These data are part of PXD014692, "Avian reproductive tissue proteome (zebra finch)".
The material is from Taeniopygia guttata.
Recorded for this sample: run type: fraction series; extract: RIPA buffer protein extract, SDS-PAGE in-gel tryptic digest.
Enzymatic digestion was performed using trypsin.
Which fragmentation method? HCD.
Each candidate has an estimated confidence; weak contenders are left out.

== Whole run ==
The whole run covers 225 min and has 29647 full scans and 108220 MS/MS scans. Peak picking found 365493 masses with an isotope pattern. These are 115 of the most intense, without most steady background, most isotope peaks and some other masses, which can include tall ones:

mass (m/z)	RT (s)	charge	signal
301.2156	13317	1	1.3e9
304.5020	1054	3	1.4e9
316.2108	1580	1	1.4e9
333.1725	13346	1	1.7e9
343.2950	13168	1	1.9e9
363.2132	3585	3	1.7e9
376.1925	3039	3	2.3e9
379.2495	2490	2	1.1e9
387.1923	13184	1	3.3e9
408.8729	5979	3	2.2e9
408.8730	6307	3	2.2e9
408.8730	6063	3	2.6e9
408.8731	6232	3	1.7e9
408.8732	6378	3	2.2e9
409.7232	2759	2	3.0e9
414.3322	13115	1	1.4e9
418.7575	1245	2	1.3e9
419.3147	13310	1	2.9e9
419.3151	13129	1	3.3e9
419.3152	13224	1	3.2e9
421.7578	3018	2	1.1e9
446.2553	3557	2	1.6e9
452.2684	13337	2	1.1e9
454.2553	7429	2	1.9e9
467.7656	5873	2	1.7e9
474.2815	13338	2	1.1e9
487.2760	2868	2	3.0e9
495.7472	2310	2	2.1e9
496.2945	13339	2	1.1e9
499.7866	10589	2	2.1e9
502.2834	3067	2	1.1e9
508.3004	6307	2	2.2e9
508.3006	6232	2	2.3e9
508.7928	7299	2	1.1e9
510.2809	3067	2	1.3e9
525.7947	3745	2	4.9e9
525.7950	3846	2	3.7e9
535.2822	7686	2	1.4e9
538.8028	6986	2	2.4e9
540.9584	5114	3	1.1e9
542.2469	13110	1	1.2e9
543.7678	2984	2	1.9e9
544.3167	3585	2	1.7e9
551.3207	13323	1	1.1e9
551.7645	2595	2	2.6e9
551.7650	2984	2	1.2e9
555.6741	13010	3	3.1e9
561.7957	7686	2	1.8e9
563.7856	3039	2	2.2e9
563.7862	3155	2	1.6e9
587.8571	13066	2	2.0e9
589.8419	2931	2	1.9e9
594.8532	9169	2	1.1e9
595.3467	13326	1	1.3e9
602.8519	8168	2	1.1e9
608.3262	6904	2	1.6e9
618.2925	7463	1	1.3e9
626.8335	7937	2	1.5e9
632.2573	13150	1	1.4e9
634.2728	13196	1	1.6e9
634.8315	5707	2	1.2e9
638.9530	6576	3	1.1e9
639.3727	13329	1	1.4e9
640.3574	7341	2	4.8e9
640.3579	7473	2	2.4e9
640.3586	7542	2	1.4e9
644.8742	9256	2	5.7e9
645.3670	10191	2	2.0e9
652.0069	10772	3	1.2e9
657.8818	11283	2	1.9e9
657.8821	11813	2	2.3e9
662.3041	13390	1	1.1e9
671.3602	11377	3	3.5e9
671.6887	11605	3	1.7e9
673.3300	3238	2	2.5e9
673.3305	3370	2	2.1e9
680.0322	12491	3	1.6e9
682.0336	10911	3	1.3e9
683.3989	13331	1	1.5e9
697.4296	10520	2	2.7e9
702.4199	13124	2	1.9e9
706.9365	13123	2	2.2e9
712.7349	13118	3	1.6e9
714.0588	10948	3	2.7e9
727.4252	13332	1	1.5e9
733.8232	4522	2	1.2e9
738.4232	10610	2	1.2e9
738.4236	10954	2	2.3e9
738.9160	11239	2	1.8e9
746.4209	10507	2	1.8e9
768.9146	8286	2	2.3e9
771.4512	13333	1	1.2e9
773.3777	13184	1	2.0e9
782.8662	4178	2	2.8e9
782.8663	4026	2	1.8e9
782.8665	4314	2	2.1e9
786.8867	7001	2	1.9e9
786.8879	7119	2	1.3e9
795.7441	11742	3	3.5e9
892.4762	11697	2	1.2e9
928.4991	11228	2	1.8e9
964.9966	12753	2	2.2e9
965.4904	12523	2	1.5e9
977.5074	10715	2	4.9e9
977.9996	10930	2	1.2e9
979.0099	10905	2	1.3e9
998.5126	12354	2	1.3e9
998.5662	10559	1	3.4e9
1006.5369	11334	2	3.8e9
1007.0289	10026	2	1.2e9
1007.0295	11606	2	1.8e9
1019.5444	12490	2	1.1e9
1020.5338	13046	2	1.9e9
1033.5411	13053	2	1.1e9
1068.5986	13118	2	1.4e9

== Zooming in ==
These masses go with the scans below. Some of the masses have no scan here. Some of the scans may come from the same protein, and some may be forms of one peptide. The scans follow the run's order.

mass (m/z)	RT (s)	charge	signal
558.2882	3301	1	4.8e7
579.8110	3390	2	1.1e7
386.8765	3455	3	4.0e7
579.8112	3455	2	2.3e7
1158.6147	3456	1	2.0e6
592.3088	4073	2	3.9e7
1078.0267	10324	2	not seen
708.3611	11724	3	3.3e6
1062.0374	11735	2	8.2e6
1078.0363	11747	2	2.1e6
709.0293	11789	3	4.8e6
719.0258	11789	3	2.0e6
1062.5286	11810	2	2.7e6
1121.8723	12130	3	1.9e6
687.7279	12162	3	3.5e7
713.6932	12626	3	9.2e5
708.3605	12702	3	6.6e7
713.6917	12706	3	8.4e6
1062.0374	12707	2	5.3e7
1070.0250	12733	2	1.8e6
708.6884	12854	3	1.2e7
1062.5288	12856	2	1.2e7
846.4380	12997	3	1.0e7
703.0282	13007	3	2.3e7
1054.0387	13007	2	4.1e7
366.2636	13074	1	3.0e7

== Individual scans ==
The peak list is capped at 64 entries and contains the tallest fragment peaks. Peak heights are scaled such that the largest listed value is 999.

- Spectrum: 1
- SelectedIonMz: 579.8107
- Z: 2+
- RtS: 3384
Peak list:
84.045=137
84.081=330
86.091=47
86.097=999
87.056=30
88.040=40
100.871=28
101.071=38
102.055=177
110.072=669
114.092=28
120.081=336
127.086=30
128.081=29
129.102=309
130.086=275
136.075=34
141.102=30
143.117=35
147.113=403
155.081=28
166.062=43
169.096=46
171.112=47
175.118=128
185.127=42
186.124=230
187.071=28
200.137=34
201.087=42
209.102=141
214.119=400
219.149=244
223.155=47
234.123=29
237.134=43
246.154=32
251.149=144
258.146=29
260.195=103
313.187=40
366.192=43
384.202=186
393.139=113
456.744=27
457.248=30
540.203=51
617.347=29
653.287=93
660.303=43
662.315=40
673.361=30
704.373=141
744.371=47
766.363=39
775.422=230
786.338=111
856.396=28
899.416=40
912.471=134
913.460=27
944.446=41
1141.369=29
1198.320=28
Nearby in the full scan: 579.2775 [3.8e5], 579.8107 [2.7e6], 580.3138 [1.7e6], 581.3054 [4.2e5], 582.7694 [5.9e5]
Ranked matches:
  FVHASEDLLK, confident
Protein: Nucleoside diphosphate kinase (NME2, A0A674GK92)
Peak annotations: [(84.05, "immonium E-H2O"), (84.08, "immonium K-NH3"), (86.10, "immonium L/I"), (88.04, "immonium D"), (102.06, "immonium E"), (110.07, "immonium H"), (120.08, "immonium F"), (129.10, "y1-H2O"), (130.09, "y1-NH3"), (147.11, "y1"), (209.10, "internal-HA"), (219.15, "a2"), (237.13, "internal-VH"), (260.20, "y2"), (366.19, "b3-H2O"), (384.20, "b3"), (456.74, "y8^2"), (457.25, "y8^2+i"), (617.35, "y5"), (704.37, "y6"), (775.42, "y7"), (786.34, "b7"), (899.42, "b8"), (912.47, "y8")]

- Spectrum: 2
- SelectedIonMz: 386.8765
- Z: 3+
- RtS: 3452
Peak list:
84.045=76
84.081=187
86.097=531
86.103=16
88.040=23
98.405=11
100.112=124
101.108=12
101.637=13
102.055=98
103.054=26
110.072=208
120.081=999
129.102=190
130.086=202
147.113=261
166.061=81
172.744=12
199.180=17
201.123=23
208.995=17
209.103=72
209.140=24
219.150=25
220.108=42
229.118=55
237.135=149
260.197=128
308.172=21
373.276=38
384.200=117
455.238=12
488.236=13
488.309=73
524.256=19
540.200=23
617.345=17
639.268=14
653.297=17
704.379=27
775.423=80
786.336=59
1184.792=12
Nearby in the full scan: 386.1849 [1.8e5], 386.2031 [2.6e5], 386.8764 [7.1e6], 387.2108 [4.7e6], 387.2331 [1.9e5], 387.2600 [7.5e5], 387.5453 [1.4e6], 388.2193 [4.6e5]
The same neutral mass as scan 1, at another charge. Recurring here: that scan's b3, b7, y1, y2, y5, y6 and y7.
Ranked matches:
  FVHASEDLLK, confident
Protein: Nucleoside diphosphate kinase (NME2, A0A674GK92)
Peak annotations: [(84.05, "immonium E-H2O"), (84.08, "immonium K-NH3"), (86.10, "immonium L/I"), (88.04, "immonium D"), (101.11, "immonium K"), (102.06, "immonium E"), (110.07, "immonium H"), (120.08, "immonium F"), (129.10, "y1-H2O"), (130.09, "y1-NH3"), (147.11, "y1"), (201.12, "internal-DL-CO"), (209.10, "internal-HA"), (209.14, "internal-VH-CO"), (219.15, "a2"), (229.12, "internal-DL"), (237.14, "internal-VH"), (260.20, "y2"), (308.17, "internal-VHA"), (373.28, "y3"), (384.20, "b3"), (455.24, "b4"), (488.31, "y4"), (524.26, "b5-H2O"), (617.35, "y5"), (653.30, "b6-H2O"), (704.38, "y6"), (775.42, "y7"), (786.34, "b7")]

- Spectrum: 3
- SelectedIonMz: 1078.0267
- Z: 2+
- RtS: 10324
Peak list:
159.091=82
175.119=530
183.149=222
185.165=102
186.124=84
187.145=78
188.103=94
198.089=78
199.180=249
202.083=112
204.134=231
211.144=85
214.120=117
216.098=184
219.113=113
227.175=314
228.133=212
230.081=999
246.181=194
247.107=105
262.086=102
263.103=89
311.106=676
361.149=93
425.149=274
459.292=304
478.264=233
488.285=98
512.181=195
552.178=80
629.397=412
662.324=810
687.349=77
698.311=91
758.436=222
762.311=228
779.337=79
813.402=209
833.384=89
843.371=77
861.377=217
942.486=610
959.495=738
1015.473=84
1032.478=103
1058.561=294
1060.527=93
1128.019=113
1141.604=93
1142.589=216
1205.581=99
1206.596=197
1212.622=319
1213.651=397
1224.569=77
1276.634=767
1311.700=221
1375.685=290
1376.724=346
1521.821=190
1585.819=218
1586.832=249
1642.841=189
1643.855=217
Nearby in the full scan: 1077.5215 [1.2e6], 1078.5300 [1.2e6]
Ranked matches:
  YM(ox)NSGPIVAM(diox)VWEGLNVVK, leaning
  YM(ox)NSGPIVAMVW(diox)EGLNVVK, doubtful
Protein: Nucleoside diphosphate kinase (NME2, A0A674GK92)
Peak annotations for the first candidate: [(159.09, "immonium W"), (246.18, "y2"), (247.11, "b2-CH4SO"), (311.11, "b2"), (361.15, "b3-CH4SO"), (425.15, "b3"), (459.29, "y4"), (512.18, "b4"), (552.18, "b5-NH3"), (629.40, "y6"), (758.44, "y7"), (762.31, "b7-NH3"), (779.34, "b7"), (861.38, "b8-NH3"), (1376.72, "y12"), (1643.86, "y15")]

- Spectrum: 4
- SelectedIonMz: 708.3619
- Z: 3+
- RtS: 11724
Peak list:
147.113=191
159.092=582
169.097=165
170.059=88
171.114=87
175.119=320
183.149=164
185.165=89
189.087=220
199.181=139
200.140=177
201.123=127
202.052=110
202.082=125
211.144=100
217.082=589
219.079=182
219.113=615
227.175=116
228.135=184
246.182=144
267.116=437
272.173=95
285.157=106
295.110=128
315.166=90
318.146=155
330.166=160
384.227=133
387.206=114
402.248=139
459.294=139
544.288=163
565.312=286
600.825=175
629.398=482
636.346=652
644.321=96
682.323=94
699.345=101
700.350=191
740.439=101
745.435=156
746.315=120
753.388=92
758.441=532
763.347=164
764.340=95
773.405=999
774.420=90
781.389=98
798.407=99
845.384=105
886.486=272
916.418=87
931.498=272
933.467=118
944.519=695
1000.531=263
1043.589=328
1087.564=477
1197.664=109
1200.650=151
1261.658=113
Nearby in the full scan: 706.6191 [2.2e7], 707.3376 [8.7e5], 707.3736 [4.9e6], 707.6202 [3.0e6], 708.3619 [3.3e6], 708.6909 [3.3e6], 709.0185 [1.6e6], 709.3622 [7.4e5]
Ranked matches:
  YMNSGPIVAM(ox)VWEGLNVVK, confident
Protein: Nucleoside diphosphate kinase (NME2, A0A674GK92)
Peak annotations: [(147.11, "y1"), (159.09, "immonium W"), (246.18, "y2"), (267.12, "a2"), (285.16, "internal-GLN"), (295.11, "b2"), (318.15, "internal-VAM(ox)"), (384.23, "internal-GLNV"), (459.29, "y4"), (629.40, "y6"), (746.32, "b7-NH3"), (758.44, "y7"), (763.35, "b7"), (845.38, "b8-NH3"), (916.42, "b9-NH3"), (944.52, "y8"), (1043.59, "y9"), (1197.66, "y11-CH4SO"), (1261.66, "y11")]

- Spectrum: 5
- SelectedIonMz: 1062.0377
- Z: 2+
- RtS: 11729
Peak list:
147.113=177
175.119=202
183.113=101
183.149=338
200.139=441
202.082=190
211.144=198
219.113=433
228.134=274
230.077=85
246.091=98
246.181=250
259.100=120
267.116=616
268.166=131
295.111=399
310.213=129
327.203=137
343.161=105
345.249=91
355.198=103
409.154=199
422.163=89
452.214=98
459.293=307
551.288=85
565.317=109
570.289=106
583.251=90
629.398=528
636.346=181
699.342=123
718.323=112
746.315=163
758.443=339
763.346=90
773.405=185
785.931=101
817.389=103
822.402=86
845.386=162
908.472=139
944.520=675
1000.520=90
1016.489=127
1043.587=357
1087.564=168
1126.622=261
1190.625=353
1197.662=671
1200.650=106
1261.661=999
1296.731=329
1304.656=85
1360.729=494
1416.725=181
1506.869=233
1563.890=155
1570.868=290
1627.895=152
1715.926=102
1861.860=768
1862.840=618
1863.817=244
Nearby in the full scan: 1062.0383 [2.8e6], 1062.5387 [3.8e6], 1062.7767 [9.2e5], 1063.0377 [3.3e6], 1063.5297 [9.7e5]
The same neutral mass as scan 4, at another charge and at about the same time. The peaks in common include that scan's y1, y2, y4, y6, y7, y8, y9 and y11.
Ranked matches:
  YMNSGPIVAM(ox)VWEGLNVVK, confident
Protein: Nucleoside diphosphate kinase (NME2, A0A674GK92)
Peak annotations: [(147.11, "y1"), (183.15, "internal-PI-CO"), (200.14, "internal-LN-CO"), (202.08, "internal-NS"), (211.14, "internal-PI"), (228.13, "internal-LN"), (246.09, "internal-MN"), (246.18, "y2"), (267.12, "a2"), (268.17, "internal-GPI"), (295.11, "b2"), (310.21, "internal-PIV"), (327.20, "internal-LNV"), (345.25, "y3"), (355.20, "internal-SGPI"), (409.15, "b3"), (459.29, "y4"), (629.40, "y6"), (746.32, "b7-NH3"), (758.44, "y7"), (763.35, "b7"), (785.93, "y14^2"), (845.39, "b8-NH3"), (944.52, "y8"), (1016.49, "b10-CH4SO"), (1043.59, "y9"), (1126.62, "y10-CH4SO"), (1190.63, "y10"), (1197.66, "y11-CH4SO"), (1261.66, "y11"), (1296.73, "y12-CH4SO"), (1360.73, "y12"), (1506.87, "y14-CH4SO"), (1563.89, "y15-CH4SO"), (1570.87, "y14"), (1627.90, "y15")]

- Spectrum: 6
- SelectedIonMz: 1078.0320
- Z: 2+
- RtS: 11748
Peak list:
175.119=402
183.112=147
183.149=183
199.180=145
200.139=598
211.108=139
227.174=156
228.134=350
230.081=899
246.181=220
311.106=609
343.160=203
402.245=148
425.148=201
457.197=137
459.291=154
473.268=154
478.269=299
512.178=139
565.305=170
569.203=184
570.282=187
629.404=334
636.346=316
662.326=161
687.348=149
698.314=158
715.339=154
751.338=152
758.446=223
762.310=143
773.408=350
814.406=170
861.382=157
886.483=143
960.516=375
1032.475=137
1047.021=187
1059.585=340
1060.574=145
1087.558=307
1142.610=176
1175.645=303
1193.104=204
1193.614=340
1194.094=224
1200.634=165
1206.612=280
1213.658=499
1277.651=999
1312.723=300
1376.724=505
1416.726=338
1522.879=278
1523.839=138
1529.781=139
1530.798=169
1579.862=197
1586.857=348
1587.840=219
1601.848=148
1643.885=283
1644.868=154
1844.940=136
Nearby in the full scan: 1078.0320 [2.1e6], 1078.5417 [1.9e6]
Relative to scan 4, the neutral mass is about 31.99 Da heavier. Recurring here: scan 4's y2, y4, y6 and y7.
Ranked matches:
  YM(ox)NSGPIVAM(diox)VWEGLNVVK, tentative
  YM(ox)NSGPIVAMVW(diox)EGLNVVK, doubtful
Protein: Nucleoside diphosphate kinase (NME2, A0A674GK92)
Peak annotations for the first candidate: [(246.18, "y2"), (311.11, "b2"), (425.15, "b3"), (459.29, "y4"), (512.18, "b4"), (569.20, "b5"), (629.40, "y6"), (715.34, "b7-CH4SO"), (758.45, "y7"), (762.31, "b7-NH3"), (814.41, "b8-CH4SO"), (861.38, "b8-NH3"), (1206.61, "y10"), (1277.65, "y11"), (1376.72, "y12"), (1586.86, "y14"), (1643.89, "y15"), (1844.94, "y17")]

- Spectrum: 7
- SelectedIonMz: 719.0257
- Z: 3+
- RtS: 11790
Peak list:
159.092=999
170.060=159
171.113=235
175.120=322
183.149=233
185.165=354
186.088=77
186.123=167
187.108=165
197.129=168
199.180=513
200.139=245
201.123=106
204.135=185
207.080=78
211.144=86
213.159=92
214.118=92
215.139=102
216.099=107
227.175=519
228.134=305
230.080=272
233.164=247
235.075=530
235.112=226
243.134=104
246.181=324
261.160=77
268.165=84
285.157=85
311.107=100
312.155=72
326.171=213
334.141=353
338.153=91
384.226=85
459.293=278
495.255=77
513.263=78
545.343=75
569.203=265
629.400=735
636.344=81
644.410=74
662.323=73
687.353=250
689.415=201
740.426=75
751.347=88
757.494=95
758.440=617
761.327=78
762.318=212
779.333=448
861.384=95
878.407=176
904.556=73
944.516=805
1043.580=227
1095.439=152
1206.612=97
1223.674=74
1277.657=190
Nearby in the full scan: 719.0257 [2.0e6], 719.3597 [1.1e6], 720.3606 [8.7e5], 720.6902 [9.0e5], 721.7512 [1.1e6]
Relative to scan 4, the neutral mass is about 31.99 Da heavier. Shared peaks include that scan's y2, y4, y6, y7, y8 and y9.
Ranked matches:
  YM(ox)NSGPIVAM(diox)VWEGLNVVK, fairly confident
Protein: Nucleoside diphosphate kinase (NME2, A0A674GK92)
Peak annotations: [(159.09, "immonium W"), (171.11, "internal-VA"), (183.15, "internal-PI-CO"), (185.17, "internal-IV-CO"), (186.12, "internal-NV-CO"), (200.14, "internal-LN-CO"), (207.08, "internal-AM(diox)-CO"), (211.14, "internal-PI"), (213.16, "internal-IV"), (214.12, "internal-NV"), (228.13, "internal-LN"), (235.08, "internal-AM(diox)"), (246.18, "y2"), (268.17, "internal-GPI"), (285.16, "internal-GLN"), (311.11, "b2"), (334.14, "internal-VAM(diox)"), (384.23, "internal-GLNV"), (459.29, "y4"), (569.20, "b5"), (629.40, "y6"), (740.43, "y7-H2O"), (751.35, "a7"), (758.44, "y7"), (761.33, "b7-H2O"), (762.32, "b7-NH3"), (779.33, "b7"), (861.38, "b8-NH3"), (878.41, "b8"), (944.52, "y8"), (1043.58, "y9"), (1095.44, "b10-NH3"), (1206.61, "y10"), (1277.66, "y11")]

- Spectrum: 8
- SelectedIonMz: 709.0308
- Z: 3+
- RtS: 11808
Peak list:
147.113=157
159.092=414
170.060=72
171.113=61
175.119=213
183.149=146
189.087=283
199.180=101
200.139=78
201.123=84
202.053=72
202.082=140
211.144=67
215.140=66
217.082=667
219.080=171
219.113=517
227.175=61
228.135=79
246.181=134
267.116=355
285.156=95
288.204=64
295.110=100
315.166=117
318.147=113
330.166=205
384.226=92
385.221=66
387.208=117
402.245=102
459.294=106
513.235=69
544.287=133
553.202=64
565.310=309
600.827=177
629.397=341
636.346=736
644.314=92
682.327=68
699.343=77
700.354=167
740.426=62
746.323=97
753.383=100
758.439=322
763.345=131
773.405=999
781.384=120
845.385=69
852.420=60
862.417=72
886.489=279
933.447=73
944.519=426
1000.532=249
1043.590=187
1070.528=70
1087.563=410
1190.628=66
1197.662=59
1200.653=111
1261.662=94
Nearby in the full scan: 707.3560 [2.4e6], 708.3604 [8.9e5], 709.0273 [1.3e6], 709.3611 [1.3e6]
Ranked matches:
  YMNSGPIVAM(ox)VWEGLNVVK selected as M+2, confident
Protein: Nucleoside diphosphate kinase (NME2, A0A674GK92)
Peak annotations: [(147.11, "y1"), (159.09, "immonium W"), (246.18, "y2"), (267.12, "a2"), (285.16, "internal-GLN"), (295.11, "b2"), (318.15, "internal-VAM(ox)"), (384.23, "internal-GLNV"), (459.29, "y4"), (553.20, "b5"), (629.40, "y6"), (740.43, "y7-H2O"), (746.32, "b7-NH3"), (758.44, "y7"), (763.35, "b7"), (845.39, "b8-NH3"), (862.42, "b8"), (933.45, "b9"), (944.52, "y8"), (1043.59, "y9"), (1190.63, "y10"), (1197.66, "y11-CH4SO"), (1261.66, "y11")]

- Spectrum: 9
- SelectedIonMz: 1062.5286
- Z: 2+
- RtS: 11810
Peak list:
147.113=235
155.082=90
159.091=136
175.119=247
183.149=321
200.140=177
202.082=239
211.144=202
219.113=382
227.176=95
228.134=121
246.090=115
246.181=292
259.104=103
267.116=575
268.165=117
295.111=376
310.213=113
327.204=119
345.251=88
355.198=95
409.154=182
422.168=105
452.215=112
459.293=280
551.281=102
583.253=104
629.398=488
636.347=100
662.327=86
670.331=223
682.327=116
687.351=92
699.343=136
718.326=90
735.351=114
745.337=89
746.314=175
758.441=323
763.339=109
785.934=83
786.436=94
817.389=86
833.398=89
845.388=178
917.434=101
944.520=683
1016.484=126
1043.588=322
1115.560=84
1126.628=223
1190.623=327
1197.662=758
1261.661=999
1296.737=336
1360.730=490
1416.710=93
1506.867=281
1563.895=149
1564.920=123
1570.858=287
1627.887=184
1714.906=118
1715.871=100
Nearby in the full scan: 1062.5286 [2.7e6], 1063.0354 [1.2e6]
Ranked matches:
  YMNSGPIVAM(ox)VWEGLNVVK selected as M+1, fairly confident
Protein: Nucleoside diphosphate kinase (NME2, A0A674GK92)
Peak annotations: [(147.11, "y1"), (155.08, "internal-GP"), (159.09, "immonium W"), (183.15, "internal-PI-CO"), (200.14, "internal-LN-CO"), (202.08, "internal-NS"), (211.14, "internal-PI"), (228.13, "internal-LN"), (246.09, "internal-MN"), (246.18, "y2"), (259.10, "internal-NSG"), (267.12, "a2"), (268.17, "internal-GPI"), (295.11, "b2"), (310.21, "internal-PIV"), (327.20, "internal-LNV"), (345.25, "y3"), (355.20, "internal-SGPI"), (409.15, "b3"), (459.29, "y4"), (629.40, "y6"), (735.35, "a7"), (745.34, "b7-H2O"), (746.31, "b7-NH3"), (758.44, "y7"), (763.34, "b7"), (785.93, "y14^2"), (786.44, "y14^2+i"), (845.39, "b8-NH3"), (944.52, "y8"), (1016.48, "b10-CH4SO"), (1043.59, "y9"), (1115.56, "b11-CH4SO"), (1126.63, "y10-CH4SO"), (1190.62, "y10"), (1197.66, "y11-CH4SO"), (1261.66, "y11"), (1296.74, "y12-CH4SO"), (1360.73, "y12"), (1506.87, "y14-CH4SO"), (1563.90, "y15-CH4SO"), (1570.86, "y14"), (1627.89, "y15"), (1714.91, "y16")]

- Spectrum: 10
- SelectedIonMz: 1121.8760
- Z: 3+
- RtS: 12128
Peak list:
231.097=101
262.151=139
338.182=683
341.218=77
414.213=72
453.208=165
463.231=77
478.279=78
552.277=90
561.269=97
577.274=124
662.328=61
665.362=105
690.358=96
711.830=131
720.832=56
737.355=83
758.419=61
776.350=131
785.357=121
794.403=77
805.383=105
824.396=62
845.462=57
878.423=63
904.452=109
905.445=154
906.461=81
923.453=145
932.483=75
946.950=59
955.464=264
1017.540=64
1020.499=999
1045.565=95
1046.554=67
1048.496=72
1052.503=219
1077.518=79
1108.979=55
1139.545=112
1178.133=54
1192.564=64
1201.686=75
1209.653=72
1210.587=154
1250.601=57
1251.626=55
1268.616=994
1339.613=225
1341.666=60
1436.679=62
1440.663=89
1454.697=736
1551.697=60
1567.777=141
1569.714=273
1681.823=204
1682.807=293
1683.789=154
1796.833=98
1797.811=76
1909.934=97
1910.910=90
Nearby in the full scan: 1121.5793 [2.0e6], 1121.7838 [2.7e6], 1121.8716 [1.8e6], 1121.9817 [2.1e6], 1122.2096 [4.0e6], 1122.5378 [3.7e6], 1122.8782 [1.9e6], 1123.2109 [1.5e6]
Ranked matches:
  NIIHGSDSVESAETEINLWFTPEELVDYR, confident
Protein: a variant or close relative of Nucleoside diphosphate kinase (NME2, A0A674GK92)
Peak annotations: [(231.10, "internal-ET"), (338.18, "y2"), (341.22, "b3"), (414.21, "internal-NLW"), (453.21, "y3"), (478.28, "b4"), (552.28, "y4"), (561.27, "y9^2"), (665.36, "y5"), (711.83, "b14-H2O^2"), (720.83, "b14^2"), (737.36, "b7"), (776.35, "b15-H2O^2"), (785.36, "b15^2"), (794.40, "y6"), (824.40, "b8"), (905.45, "b9-H2O"), (923.45, "b9"), (946.95, "b18-NH3^2"), (955.46, "b18^2"), (1020.50, "y8"), (1048.50, "b19^2"), (1052.50, "b10"), (1077.52, "y17^2"), (1139.55, "b11"), (1192.56, "b12-H2O"), (1210.59, "b12"), (1250.60, "y10-H2O"), (1268.62, "y10"), (1339.61, "b13"), (1436.68, "y11-H2O"), (1440.66, "b14"), (1454.70, "y11"), (1551.70, "b15-H2O"), (1567.78, "y12"), (1569.71, "b15"), (1681.82, "y13"), (1682.81, "b16"), (1796.83, "b17"), (1909.93, "b18")]

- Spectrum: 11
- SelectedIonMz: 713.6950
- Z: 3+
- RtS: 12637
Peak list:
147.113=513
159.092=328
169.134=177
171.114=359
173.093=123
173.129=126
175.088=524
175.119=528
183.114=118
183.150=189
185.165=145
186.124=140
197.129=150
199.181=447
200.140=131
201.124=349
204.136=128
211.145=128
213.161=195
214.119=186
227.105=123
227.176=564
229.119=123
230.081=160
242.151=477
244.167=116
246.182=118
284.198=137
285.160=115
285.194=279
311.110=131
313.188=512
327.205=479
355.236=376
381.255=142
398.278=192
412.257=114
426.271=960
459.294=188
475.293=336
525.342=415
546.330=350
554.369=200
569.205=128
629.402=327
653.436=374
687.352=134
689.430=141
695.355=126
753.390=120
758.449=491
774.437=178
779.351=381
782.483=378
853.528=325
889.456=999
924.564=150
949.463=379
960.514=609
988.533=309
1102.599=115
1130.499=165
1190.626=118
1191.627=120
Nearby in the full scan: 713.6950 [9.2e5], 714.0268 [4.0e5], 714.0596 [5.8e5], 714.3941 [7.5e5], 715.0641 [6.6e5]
Compared with scan 4, this peptide measures about 16.00 Da heavier. Recurring here: scan 4's y1, y2, y4, y6 and y7. Moved by the same mass: scan 4's b2 to 311.11, b7 to 779.35.
Ranked matches:
  YM(ox)NSGPIVAM(ox)VWEGLNVVK, leaning
  YM(ox)NSGPIVAMVW(ox)EGLNVVK, doubtful
Protein: Nucleoside diphosphate kinase (NME2, A0A674GK92)
Peak annotations for the first candidate: [(147.11, "y1"), (159.09, "immonium W"), (173.13, "y3^2"), (246.18, "y2"), (311.11, "b2"), (459.29, "y4"), (569.21, "b5"), (629.40, "y6"), (758.45, "y7"), (779.35, "b7"), (1190.63, "y10"), (1191.63, "y10+i")]
Probable co-eluting peptide: KVAAALVEAANNVDDLAGALSK (3+, m/z 714.06): y5 475.29, y6 546.33, b6 554.37, b7 653.44, y8 774.44, b8 782.48, y10 988.53

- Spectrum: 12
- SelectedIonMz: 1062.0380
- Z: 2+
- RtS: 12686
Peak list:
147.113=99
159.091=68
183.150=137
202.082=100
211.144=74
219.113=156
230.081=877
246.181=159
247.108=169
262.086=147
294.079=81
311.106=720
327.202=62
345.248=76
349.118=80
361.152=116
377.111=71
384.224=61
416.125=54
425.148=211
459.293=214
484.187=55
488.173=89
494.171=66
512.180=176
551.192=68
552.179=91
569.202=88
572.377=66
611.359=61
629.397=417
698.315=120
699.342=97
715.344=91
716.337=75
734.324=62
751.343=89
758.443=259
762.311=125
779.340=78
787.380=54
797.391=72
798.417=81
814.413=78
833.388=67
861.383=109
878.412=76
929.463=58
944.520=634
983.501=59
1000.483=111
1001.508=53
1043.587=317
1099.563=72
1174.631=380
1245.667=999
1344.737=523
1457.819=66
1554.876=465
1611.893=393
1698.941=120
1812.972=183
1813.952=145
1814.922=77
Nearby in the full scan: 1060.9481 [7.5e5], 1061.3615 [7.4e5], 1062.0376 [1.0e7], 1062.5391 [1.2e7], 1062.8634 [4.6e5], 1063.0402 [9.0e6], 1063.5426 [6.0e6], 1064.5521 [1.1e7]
The same precursor as scan 5, but 16 min later. A modification may sit on another residue here, which would move the fragments between the two sites. Recurring here: that scan's y1, y2, y3, y4, y6, y7, y8 and y9.
Ranked matches:
  YM(ox)NSGPIVAMVWEGLNVVK, confident
Protein: Nucleoside diphosphate kinase (NME2, A0A674GK92)
Peak annotations: [(147.11, "y1"), (159.09, "immonium W"), (183.15, "internal-PI-CO"), (202.08, "internal-NS"), (211.14, "internal-PI"), (246.18, "y2"), (247.11, "b2-CH4SO"), (262.09, "internal-M(ox)N"), (311.11, "b2"), (327.20, "internal-LNV"), (345.25, "y3"), (349.12, "internal-M(ox)NS"), (361.15, "b3-CH4SO"), (384.22, "internal-GLNV"), (425.15, "b3"), (459.29, "y4"), (484.19, "a4"), (494.17, "b4-H2O"), (512.18, "b4"), (551.19, "b5-H2O"), (552.18, "b5-NH3"), (569.20, "b5"), (572.38, "y5"), (611.36, "internal-PIVAMV"), (629.40, "y6"), (715.34, "b7-CH4SO"), (751.34, "a7"), (758.44, "y7"), (762.31, "b7-NH3"), (779.34, "b7"), (814.41, "b8-CH4SO"), (861.38, "b8-NH3"), (878.41, "b8"), (944.52, "y8"), (1043.59, "y9"), (1174.63, "y10"), (1245.67, "y11"), (1344.74, "y12"), (1457.82, "y13"), (1554.88, "y14"), (1611.89, "y15"), (1812.97, "y17")]

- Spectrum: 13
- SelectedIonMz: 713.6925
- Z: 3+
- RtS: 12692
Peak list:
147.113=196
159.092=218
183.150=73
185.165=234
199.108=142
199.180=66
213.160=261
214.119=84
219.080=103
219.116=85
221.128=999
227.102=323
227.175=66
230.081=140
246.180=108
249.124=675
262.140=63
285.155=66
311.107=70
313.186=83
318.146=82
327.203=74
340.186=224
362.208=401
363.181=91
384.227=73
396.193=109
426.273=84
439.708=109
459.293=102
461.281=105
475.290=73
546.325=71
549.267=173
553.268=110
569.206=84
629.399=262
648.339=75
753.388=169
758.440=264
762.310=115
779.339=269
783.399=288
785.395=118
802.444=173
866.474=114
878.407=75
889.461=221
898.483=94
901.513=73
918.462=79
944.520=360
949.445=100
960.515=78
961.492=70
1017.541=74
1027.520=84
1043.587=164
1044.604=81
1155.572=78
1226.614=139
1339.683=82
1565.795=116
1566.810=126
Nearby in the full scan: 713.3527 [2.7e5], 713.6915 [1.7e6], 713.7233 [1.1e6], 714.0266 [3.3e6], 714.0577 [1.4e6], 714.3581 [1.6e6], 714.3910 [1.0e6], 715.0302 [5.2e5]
Relative to scan 4, the neutral mass is about 15.99 Da heavier. Recurring here: scan 4's y1, y2, y4, y6, y7, y8 and y9. Shifted by that mass: scan 4's b2 to 311.11, b7 to 779.34.
Ranked matches:
  YM(ox)NSGPIVAM(ox)VWEGLNVVK, confident
Protein: Nucleoside diphosphate kinase (NME2, A0A674GK92)
Peak annotations: [(147.11, "y1"), (159.09, "immonium W"), (246.18, "y2"), (285.16, "internal-GLN"), (311.11, "b2"), (313.19, "internal-NVV"), (318.15, "internal-VAM(ox)"), (327.20, "internal-LNV"), (384.23, "internal-GLNV"), (426.27, "internal-LNVV"), (459.29, "y4"), (569.21, "b5"), (629.40, "y6"), (758.44, "y7"), (762.31, "b7-NH3"), (779.34, "b7"), (878.41, "b8"), (944.52, "y8"), (949.45, "b9"), (1043.59, "y9")]

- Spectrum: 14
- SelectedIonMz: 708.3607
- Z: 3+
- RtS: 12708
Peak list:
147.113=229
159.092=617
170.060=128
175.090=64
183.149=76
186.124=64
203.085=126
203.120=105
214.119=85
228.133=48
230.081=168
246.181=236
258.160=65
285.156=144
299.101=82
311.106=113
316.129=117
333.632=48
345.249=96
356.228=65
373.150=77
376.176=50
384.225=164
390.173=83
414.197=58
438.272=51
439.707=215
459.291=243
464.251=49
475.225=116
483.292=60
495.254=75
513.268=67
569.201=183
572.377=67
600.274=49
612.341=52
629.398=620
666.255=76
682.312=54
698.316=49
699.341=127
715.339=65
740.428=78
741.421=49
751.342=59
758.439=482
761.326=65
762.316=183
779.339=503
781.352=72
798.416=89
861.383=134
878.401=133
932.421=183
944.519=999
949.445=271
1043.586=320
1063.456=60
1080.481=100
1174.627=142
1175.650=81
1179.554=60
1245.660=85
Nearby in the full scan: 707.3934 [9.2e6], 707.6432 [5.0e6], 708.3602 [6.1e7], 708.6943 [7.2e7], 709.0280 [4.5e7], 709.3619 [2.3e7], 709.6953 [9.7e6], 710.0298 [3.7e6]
Same neutral mass as scan 5, at another charge, but 16 min later. A modification may sit on another residue here, which would move the fragments between the two sites. Recurring here: that scan's y1, y2, y3, y4, y6, y7, y8 and y9.
Ranked matches:
  YM(ox)NSGPIVAMVWEGLNVVK, confident
Protein: Nucleoside diphosphate kinase (NME2, A0A674GK92)
Peak annotations: [(147.11, "y1"), (159.09, "immonium W"), (175.09, "internal-AM-CO"), (186.12, "internal-NV-CO"), (203.09, "internal-AM"), (214.12, "internal-NV"), (228.13, "internal-LN"), (246.18, "y2"), (285.16, "internal-GLN"), (311.11, "b2"), (316.13, "internal-WE"), (345.25, "y3"), (373.15, "internal-WEG"), (384.23, "internal-GLNV"), (414.20, "internal-EGLN"), (459.29, "y4"), (464.25, "y8-NH3^2"), (569.20, "b5"), (572.38, "y5"), (629.40, "y6"), (666.26, "b6"), (715.34, "b7-CH4SO"), (740.43, "y7-H2O"), (751.34, "a7"), (758.44, "y7"), (761.33, "b7-H2O"), (762.32, "b7-NH3"), (779.34, "b7"), (861.38, "b8-NH3"), (878.40, "b8"), (932.42, "b9-NH3"), (944.52, "y8"), (949.45, "b9"), (1043.59, "y9"), (1063.46, "b10-NH3"), (1080.48, "b10"), (1174.63, "y10"), (1179.55, "b11"), (1245.66, "y11")]

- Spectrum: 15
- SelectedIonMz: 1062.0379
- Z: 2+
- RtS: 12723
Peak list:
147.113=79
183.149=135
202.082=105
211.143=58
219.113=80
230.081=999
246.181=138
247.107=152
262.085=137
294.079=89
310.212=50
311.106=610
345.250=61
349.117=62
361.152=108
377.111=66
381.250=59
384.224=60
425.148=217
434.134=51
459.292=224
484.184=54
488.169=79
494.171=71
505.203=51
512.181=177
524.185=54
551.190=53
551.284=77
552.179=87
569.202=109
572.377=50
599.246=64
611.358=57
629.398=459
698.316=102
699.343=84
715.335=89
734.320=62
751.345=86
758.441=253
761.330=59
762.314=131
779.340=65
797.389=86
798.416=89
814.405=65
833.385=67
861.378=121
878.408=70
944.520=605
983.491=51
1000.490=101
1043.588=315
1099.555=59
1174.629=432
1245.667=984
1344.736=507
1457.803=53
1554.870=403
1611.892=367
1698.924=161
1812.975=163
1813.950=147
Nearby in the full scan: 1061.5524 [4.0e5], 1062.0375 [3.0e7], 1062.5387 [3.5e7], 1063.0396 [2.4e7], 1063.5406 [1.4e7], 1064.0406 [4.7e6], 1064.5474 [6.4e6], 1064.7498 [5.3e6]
The same precursor as scan 12. Recurring here: scan 12's y8, y9, y10, y11, y12, y14, y15 and y17.
Ranked matches:
  YM(ox)NSGPIVAMVWEGLNVVK, confident
Protein: Nucleoside diphosphate kinase (NME2, A0A674GK92)
Peak annotations: [(147.11, "y1"), (183.15, "internal-PI-CO"), (202.08, "internal-NS"), (211.14, "internal-PI"), (246.18, "y2"), (247.11, "b2-CH4SO"), (262.09, "internal-M(ox)N"), (310.21, "internal-PIV"), (311.11, "b2"), (345.25, "y3"), (349.12, "internal-M(ox)NS"), (361.15, "b3-CH4SO"), (381.25, "internal-PIVA"), (384.22, "internal-GLNV"), (425.15, "b3"), (459.29, "y4"), (484.18, "a4"), (494.17, "b4-H2O"), (505.20, "b5-CH4SO"), (512.18, "b4"), (551.19, "b5-H2O"), (552.18, "b5-NH3"), (569.20, "b5"), (572.38, "y5"), (611.36, "internal-PIVAMV"), (629.40, "y6"), (751.35, "a7"), (758.44, "y7"), (761.33, "b7-H2O"), (762.31, "b7-NH3"), (779.34, "b7"), (814.41, "b8-CH4SO"), (861.38, "b8-NH3"), (878.41, "b8"), (944.52, "y8"), (1043.59, "y9"), (1174.63, "y10"), (1245.67, "y11"), (1344.74, "y12"), (1554.87, "y14"), (1611.89, "y15"), (1698.92, "y16"), (1812.98, "y17")]

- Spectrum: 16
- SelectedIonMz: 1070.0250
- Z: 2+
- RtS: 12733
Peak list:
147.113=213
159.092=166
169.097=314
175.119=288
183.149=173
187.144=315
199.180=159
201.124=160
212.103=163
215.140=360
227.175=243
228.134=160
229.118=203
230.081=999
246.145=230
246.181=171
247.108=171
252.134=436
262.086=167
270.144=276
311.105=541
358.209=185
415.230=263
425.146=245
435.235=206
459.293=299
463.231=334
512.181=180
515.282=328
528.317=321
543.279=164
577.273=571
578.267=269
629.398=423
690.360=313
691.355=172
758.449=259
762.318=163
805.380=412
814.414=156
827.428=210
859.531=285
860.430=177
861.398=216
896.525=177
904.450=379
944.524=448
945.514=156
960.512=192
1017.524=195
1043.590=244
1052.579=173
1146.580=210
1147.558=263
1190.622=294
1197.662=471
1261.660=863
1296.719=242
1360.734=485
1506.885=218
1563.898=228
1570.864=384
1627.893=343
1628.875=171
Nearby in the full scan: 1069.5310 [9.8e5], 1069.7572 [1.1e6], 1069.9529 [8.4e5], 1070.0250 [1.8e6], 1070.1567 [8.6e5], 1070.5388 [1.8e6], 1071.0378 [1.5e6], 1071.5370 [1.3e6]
Same neutral mass as scan 13, in a different charge state. The peaks in common include that scan's b2, y1, y2, y4, y6, y7, y8 and y9.
Ranked matches:
  YM(ox)NSGPIVAM(ox)VWEGLNVVK, fairly confident
Protein: Nucleoside diphosphate kinase (NME2, A0A674GK92)
Peak annotations: [(147.11, "y1"), (159.09, "immonium W"), (246.18, "y2"), (247.11, "b2-CH4SO"), (311.11, "b2"), (425.15, "b3"), (459.29, "y4"), (512.18, "b4"), (629.40, "y6"), (758.45, "y7"), (762.32, "b7-NH3"), (814.41, "b8-CH4SO"), (944.52, "y8"), (1043.59, "y9"), (1190.62, "y10"), (1197.66, "y11-CH4SO"), (1261.66, "y11"), (1360.73, "y12"), (1563.90, "y15-CH4SO"), (1570.86, "y14"), (1627.89, "y15")]

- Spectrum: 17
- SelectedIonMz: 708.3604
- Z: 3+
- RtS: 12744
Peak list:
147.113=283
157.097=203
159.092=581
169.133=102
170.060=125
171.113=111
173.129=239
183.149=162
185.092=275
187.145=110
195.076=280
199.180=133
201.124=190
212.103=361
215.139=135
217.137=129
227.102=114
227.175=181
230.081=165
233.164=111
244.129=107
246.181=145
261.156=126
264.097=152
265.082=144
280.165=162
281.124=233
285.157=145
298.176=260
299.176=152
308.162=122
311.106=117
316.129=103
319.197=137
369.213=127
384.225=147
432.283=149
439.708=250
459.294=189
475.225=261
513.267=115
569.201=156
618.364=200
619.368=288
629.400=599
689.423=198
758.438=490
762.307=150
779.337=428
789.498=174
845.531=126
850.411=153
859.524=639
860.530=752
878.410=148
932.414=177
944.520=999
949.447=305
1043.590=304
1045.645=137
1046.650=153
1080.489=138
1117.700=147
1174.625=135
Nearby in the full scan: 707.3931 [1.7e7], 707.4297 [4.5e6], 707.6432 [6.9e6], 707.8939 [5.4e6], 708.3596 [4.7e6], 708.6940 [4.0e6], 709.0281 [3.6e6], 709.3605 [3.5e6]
Same precursor as scan 14. Recurring here: that scan's y1, y2, y4, y6, y7, y8, y9 and y10.
Ranked matches:
  YM(ox)NSGPIVAMVWEGLNVVK, confident
Protein: Nucleoside diphosphate kinase (NME2, A0A674GK92)
Peak annotations: [(147.11, "y1"), (159.09, "immonium W"), (173.13, "y3^2"), (246.18, "y2"), (285.16, "internal-GLN"), (311.11, "b2"), (384.23, "internal-GLNV"), (459.29, "y4"), (569.20, "b5"), (629.40, "y6"), (758.44, "y7"), (762.31, "b7-NH3"), (779.34, "b7"), (850.41, "a8"), (878.41, "b8"), (932.41, "b9-NH3"), (944.52, "y8"), (949.45, "b9"), (1043.59, "y9"), (1080.49, "b10"), (1174.63, "y10")]

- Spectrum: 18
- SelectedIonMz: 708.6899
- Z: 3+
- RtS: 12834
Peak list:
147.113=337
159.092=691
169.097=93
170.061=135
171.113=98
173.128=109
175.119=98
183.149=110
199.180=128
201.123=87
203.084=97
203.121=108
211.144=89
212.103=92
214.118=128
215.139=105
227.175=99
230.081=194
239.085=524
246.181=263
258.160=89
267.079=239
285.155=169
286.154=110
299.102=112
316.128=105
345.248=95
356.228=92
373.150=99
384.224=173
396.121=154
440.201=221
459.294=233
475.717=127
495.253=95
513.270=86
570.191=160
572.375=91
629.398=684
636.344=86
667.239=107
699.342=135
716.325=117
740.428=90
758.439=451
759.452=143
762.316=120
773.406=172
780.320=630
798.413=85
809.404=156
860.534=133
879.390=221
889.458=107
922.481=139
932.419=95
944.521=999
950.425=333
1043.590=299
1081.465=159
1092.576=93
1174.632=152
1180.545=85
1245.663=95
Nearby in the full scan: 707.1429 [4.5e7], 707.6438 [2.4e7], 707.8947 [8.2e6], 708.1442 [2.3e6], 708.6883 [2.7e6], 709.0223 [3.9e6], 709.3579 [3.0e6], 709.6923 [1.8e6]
Relative to scan 4, this peptide measures about 0.98 Da heavier. The peaks in common include that scan's y1, y2, y4, y6, y7, y8 and y9.
Ranked matches:
  YM(ox)N(deam)SGPIVAMVWEGLNVVK, fairly confident
Protein: Nucleoside diphosphate kinase (NME2, A0A674GK92)
Peak annotations: [(147.11, "y1"), (159.09, "immonium W"), (171.11, "internal-VA"), (173.13, "y3^2"), (183.15, "internal-PI-CO"), (203.08, "internal-AM"), (211.14, "internal-PI"), (214.12, "internal-NV"), (246.18, "y2"), (258.16, "internal-VW-CO"), (285.16, "internal-GLN"), (286.15, "internal-VW"), (316.13, "internal-WE"), (345.25, "y3"), (373.15, "internal-WEG"), (384.22, "internal-GLNV"), (459.29, "y4"), (570.19, "b5"), (572.38, "y5"), (629.40, "y6"), (667.24, "b6"), (716.33, "b7-CH4SO"), (740.43, "y7-H2O"), (758.44, "y7"), (762.32, "b7-H2O"), (780.32, "b7"), (879.39, "b8"), (932.42, "b9-H2O"), (944.52, "y8"), (950.43, "b9"), (1043.59, "y9"), (1081.47, "b10"), (1174.63, "y10"), (1180.55, "b11"), (1245.66, "y11")]

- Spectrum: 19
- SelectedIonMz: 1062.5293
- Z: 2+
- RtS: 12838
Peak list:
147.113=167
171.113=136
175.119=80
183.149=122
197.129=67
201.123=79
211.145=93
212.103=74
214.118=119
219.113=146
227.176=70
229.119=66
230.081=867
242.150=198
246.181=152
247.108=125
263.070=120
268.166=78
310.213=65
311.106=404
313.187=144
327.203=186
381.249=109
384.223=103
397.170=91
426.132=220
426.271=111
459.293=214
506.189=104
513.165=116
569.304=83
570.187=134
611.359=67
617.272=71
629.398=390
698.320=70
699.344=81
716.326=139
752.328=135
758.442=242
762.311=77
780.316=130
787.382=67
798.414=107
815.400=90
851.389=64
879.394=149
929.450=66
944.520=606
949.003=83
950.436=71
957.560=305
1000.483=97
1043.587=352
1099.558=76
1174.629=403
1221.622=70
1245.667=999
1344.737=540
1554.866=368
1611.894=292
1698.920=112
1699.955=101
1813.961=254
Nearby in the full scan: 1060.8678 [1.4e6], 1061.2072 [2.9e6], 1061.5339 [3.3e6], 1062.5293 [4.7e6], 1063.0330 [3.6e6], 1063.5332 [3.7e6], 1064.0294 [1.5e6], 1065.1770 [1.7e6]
The same neutral mass as scan 18, at another charge and at about the same time. Recurring here: that scan's y2, y4, y6, y7, y8, y9, y10 and y11.
Ranked matches:
  YM(ox)N(deam)SGPIVAMVWEGLNVVK, confident
Protein: Nucleoside diphosphate kinase (NME2, A0A674GK92)
Peak annotations: [(147.11, "y1"), (171.11, "internal-VA"), (183.15, "internal-PI-CO"), (211.15, "internal-PI"), (214.12, "internal-NV"), (246.18, "y2"), (247.11, "b2-CH4SO"), (263.07, "internal-M(ox)N(deam)"), (268.17, "internal-GPI"), (310.21, "internal-PIV"), (311.11, "b2"), (313.19, "internal-NVV"), (327.20, "internal-LNV"), (381.25, "internal-PIVA"), (384.22, "internal-GLNV"), (426.13, "b3"), (426.27, "internal-LNVV"), (459.29, "y4"), (506.19, "b5-CH4SO"), (513.17, "b4"), (570.19, "b5"), (611.36, "internal-PIVAMV"), (629.40, "y6"), (716.33, "b7-CH4SO"), (752.33, "a7"), (758.44, "y7"), (762.31, "b7-H2O"), (780.32, "b7"), (879.39, "b8"), (944.52, "y8"), (950.44, "b9"), (1043.59, "y9"), (1174.63, "y10"), (1245.67, "y11"), (1344.74, "y12"), (1554.87, "y14"), (1611.89, "y15"), (1698.92, "y16"), (1813.96, "y17")]

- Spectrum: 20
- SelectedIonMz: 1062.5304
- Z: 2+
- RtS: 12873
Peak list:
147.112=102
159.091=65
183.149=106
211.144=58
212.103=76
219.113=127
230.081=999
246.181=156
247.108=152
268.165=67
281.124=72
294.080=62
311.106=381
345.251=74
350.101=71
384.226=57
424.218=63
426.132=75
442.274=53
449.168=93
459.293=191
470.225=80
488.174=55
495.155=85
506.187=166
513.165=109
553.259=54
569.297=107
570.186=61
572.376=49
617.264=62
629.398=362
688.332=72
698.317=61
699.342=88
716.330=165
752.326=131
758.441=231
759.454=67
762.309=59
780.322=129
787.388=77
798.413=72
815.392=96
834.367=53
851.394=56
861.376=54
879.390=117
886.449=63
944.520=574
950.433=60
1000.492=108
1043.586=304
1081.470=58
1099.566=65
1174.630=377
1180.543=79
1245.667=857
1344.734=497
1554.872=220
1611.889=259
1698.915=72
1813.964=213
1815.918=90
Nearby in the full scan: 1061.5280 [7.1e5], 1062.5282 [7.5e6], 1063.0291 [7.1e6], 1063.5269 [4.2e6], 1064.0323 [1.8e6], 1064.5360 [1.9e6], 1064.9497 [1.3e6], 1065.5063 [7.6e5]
The same neutral mass as scan 18, in a different charge state. Recurring here: that scan's y4, y5, y6, y7, y8, y9, y10 and y11.
Ranked matches:
  YM(ox)N(deam)SGPIVAMVWEGLNVVK, confident
Protein: Nucleoside diphosphate kinase (NME2, A0A674GK92)
Peak annotations: [(147.11, "y1"), (159.09, "immonium W"), (183.15, "internal-PI-CO"), (211.14, "internal-PI"), (246.18, "y2"), (247.11, "b2-CH4SO"), (268.17, "internal-GPI"), (311.11, "b2"), (345.25, "y3"), (350.10, "internal-M(ox)N(deam)S"), (384.23, "internal-GLNV"), (426.13, "b3"), (449.17, "b4-CH4SO"), (459.29, "y4"), (495.16, "b4-H2O"), (506.19, "b5-CH4SO"), (513.17, "b4"), (570.19, "b5"), (572.38, "y5"), (629.40, "y6"), (716.33, "b7-CH4SO"), (752.33, "a7"), (758.44, "y7"), (762.31, "b7-H2O"), (780.32, "b7"), (815.39, "b8-CH4SO"), (851.39, "a8"), (861.38, "b8-H2O"), (879.39, "b8"), (944.52, "y8"), (950.43, "b9"), (1043.59, "y9"), (1081.47, "b10"), (1174.63, "y10"), (1180.54, "b11"), (1245.67, "y11"), (1344.73, "y12"), (1554.87, "y14"), (1611.89, "y15"), (1698.92, "y16"), (1813.96, "y17")]

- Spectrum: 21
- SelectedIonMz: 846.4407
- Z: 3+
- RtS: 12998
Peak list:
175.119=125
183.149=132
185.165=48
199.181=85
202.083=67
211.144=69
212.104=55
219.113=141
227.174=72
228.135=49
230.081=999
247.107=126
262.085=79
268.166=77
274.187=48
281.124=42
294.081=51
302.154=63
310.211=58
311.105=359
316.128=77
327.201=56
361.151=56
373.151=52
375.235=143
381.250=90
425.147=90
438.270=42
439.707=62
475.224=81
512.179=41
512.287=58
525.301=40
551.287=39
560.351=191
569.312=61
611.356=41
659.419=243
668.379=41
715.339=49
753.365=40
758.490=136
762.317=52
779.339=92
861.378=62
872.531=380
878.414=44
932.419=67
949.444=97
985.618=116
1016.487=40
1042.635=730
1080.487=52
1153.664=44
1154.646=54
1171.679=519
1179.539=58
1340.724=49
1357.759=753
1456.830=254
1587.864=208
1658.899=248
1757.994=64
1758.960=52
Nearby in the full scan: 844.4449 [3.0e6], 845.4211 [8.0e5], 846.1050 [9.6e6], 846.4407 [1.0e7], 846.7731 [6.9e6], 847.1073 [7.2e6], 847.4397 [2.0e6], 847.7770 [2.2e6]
Ranked matches:
  YM(ox)NSGPIVAMVWEGLNVVK(cm)TVR, tentative
Protein: Nucleoside diphosphate kinase (NME2, A0A674GK92), if the peptide is right
Peak annotations: [(175.12, "y1"), (247.11, "b2-CH4SO"), (274.19, "y2"), (311.11, "b2"), (361.15, "b3-CH4SO"), (375.24, "y3"), (425.15, "b3"), (512.18, "b4"), (715.34, "b7-CH4SO"), (762.32, "b7-NH3"), (779.34, "b7"), (861.38, "b8-NH3"), (878.41, "b8"), (932.42, "b9-NH3"), (949.44, "b9"), (1016.49, "b10-CH4SO"), (1080.49, "b10"), (1154.65, "y10-H2O"), (1179.54, "b11"), (1340.72, "y11-H2O"), (1758.96, "y15")]

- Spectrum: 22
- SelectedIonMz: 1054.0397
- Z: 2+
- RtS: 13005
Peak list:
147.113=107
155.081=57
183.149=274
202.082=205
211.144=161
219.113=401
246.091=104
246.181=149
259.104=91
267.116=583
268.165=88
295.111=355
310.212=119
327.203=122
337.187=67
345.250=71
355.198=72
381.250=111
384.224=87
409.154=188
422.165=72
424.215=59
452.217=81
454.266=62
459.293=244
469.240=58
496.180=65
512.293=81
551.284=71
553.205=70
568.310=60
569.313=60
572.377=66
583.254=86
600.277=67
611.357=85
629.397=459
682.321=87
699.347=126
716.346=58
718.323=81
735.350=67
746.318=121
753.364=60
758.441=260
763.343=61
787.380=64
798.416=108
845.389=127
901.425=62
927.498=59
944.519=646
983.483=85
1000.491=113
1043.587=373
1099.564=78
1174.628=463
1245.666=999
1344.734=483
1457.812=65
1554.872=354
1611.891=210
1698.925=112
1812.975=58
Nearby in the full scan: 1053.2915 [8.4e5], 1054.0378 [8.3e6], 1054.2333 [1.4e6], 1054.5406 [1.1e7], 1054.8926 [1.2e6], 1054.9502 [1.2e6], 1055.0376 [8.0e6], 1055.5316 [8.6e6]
Against scan 17, this peptide measures about 15.99 Da lighter. The peaks in common include that scan's y1, y2, y4, y6, y7, y8, y9 and y10. Shifted by that mass: scan 17's b2 to 295.11, b5 to 553.21, b7 to 763.34.
Ranked matches:
  YMNSGPIVAMVWEGLNVVK, confident
Protein: Nucleoside diphosphate kinase (NME2, A0A674GK92)
Peak annotations: [(147.11, "y1"), (155.08, "internal-GP"), (183.15, "internal-PI-CO"), (202.08, "internal-NS"), (211.14, "internal-PI"), (246.09, "internal-MN"), (246.18, "y2"), (259.10, "internal-NSG"), (267.12, "a2"), (268.17, "internal-GPI"), (295.11, "b2"), (310.21, "internal-PIV"), (327.20, "internal-LNV"), (345.25, "y3"), (355.20, "internal-SGPI"), (381.25, "internal-PIVA"), (384.22, "internal-GLNV"), (409.15, "b3"), (459.29, "y4"), (496.18, "b4"), (512.29, "internal-PIVAM"), (553.21, "b5"), (572.38, "y5"), (611.36, "internal-PIVAMV"), (629.40, "y6"), (735.35, "a7"), (746.32, "b7-NH3"), (758.44, "y7"), (763.34, "b7"), (845.39, "b8-NH3"), (927.50, "y8-NH3"), (944.52, "y8"), (1043.59, "y9"), (1174.63, "y10"), (1245.67, "y11"), (1344.73, "y12"), (1457.81, "y13"), (1554.87, "y14"), (1611.89, "y15"), (1698.93, "y16"), (1812.98, "y17")]

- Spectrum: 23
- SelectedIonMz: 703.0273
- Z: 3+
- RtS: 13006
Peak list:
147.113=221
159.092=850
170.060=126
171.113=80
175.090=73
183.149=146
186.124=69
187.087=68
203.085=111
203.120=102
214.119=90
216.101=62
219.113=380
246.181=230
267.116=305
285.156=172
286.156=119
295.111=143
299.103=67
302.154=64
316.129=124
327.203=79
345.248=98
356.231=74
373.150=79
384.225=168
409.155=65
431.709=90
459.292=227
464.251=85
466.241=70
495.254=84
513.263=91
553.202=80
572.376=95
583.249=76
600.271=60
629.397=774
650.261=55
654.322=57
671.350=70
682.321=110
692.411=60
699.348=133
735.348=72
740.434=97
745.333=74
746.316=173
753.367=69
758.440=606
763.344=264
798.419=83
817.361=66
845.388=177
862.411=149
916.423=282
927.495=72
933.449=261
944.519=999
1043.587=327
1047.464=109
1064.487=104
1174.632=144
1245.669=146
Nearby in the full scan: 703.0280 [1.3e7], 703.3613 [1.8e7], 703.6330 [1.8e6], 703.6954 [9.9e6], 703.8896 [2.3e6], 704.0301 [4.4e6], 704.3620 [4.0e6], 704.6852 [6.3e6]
Same neutral mass as scan 22, in a different charge state and at about the same time. The peaks in common include scan 22's y4, y5, y6, y7, y8, y9, y10 and y11.
Ranked matches:
  YMNSGPIVAMVWEGLNVVK, confident
Protein: Nucleoside diphosphate kinase (NME2, A0A674GK92)
Peak annotations: [(147.11, "y1"), (159.09, "immonium W"), (171.11, "internal-VA"), (175.09, "internal-AM-CO"), (186.12, "internal-NV-CO"), (203.09, "internal-AM"), (214.12, "internal-NV"), (246.18, "y2"), (267.12, "a2"), (285.16, "internal-GLN"), (286.16, "internal-VW"), (295.11, "b2"), (302.15, "internal-VAM"), (316.13, "internal-WE"), (327.20, "internal-LNV"), (345.25, "y3"), (373.15, "internal-WEG"), (384.23, "internal-GLNV"), (409.16, "b3"), (459.29, "y4"), (464.25, "y8-NH3^2"), (553.20, "b5"), (572.38, "y5"), (629.40, "y6"), (650.26, "b6"), (735.35, "a7"), (740.43, "y7-H2O"), (745.33, "b7-H2O"), (746.32, "b7-NH3"), (758.44, "y7"), (763.34, "b7"), (845.39, "b8-NH3"), (862.41, "b8"), (916.42, "b9-NH3"), (927.50, "y8-NH3"), (933.45, "b9"), (944.52, "y8"), (1043.59, "y9"), (1047.46, "b10-NH3"), (1064.49, "b10"), (1174.63, "y10"), (1245.67, "y11")]

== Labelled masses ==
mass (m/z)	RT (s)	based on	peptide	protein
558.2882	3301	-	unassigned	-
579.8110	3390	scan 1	FVHASEDLLK	NME2
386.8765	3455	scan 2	FVHASEDLLK	NME2
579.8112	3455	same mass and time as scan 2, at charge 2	FVHASEDLLK	NME2
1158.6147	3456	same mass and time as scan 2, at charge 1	FVHASEDLLK	NME2
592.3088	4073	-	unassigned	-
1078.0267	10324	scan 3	YM(ox)NSGPIVAM(diox)VWEGLNVVK (site uncertain)	NME2
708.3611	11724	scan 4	YMNSGPIVAM(ox)VWEGLNVVK	NME2
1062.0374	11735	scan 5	YMNSGPIVAM(ox)VWEGLNVVK	NME2
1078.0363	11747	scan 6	YM(ox)NSGPIVAM(diox)VWEGLNVVK (site uncertain)	NME2
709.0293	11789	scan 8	YMNSGPIVAM(ox)VWEGLNVVK selected as M+2	NME2
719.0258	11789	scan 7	YM(ox)NSGPIVAM(diox)VWEGLNVVK	NME2
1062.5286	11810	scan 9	YMNSGPIVAM(ox)VWEGLNVVK selected as M+1	NME2
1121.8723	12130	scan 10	NIIHGSDSVESAETEINLWFTPEELVDYR	a variant or close relative of NME2
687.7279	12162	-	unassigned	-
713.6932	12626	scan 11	YM(ox)NSGPIVAM(ox)VWEGLNVVK (site uncertain)	NME2
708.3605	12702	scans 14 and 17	YM(ox)NSGPIVAMVWEGLNVVK	NME2
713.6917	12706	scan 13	YM(ox)NSGPIVAM(ox)VWEGLNVVK	NME2
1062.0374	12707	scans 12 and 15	YM(ox)NSGPIVAMVWEGLNVVK	NME2
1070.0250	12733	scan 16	YM(ox)NSGPIVAM(ox)VWEGLNVVK	NME2
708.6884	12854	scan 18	YM(ox)N(deam)SGPIVAMVWEGLNVVK	NME2
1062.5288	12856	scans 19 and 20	YM(ox)N(deam)SGPIVAMVWEGLNVVK	NME2
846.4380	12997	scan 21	YM(ox)NSGPIVAMVWEGLNVVK(cm)TVR (only a guess)	NME2, if the peptide is right
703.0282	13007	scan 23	YMNSGPIVAMVWEGLNVVK	NME2
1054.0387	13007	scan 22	YMNSGPIVAMVWEGLNVVK	NME2
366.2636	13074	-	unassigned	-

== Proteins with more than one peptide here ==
- Scans 1, 2, 3, 4, 5, 6, 7, 8, 9, 10, 11, 12, 13, 14, 15, 16, 17, 18, 19, 20, 22 and 23: 3 peptides of Nucleoside diphosphate kinase (NME2, A0A674GK92) or of its close relatives. Scan 21 may belong here too.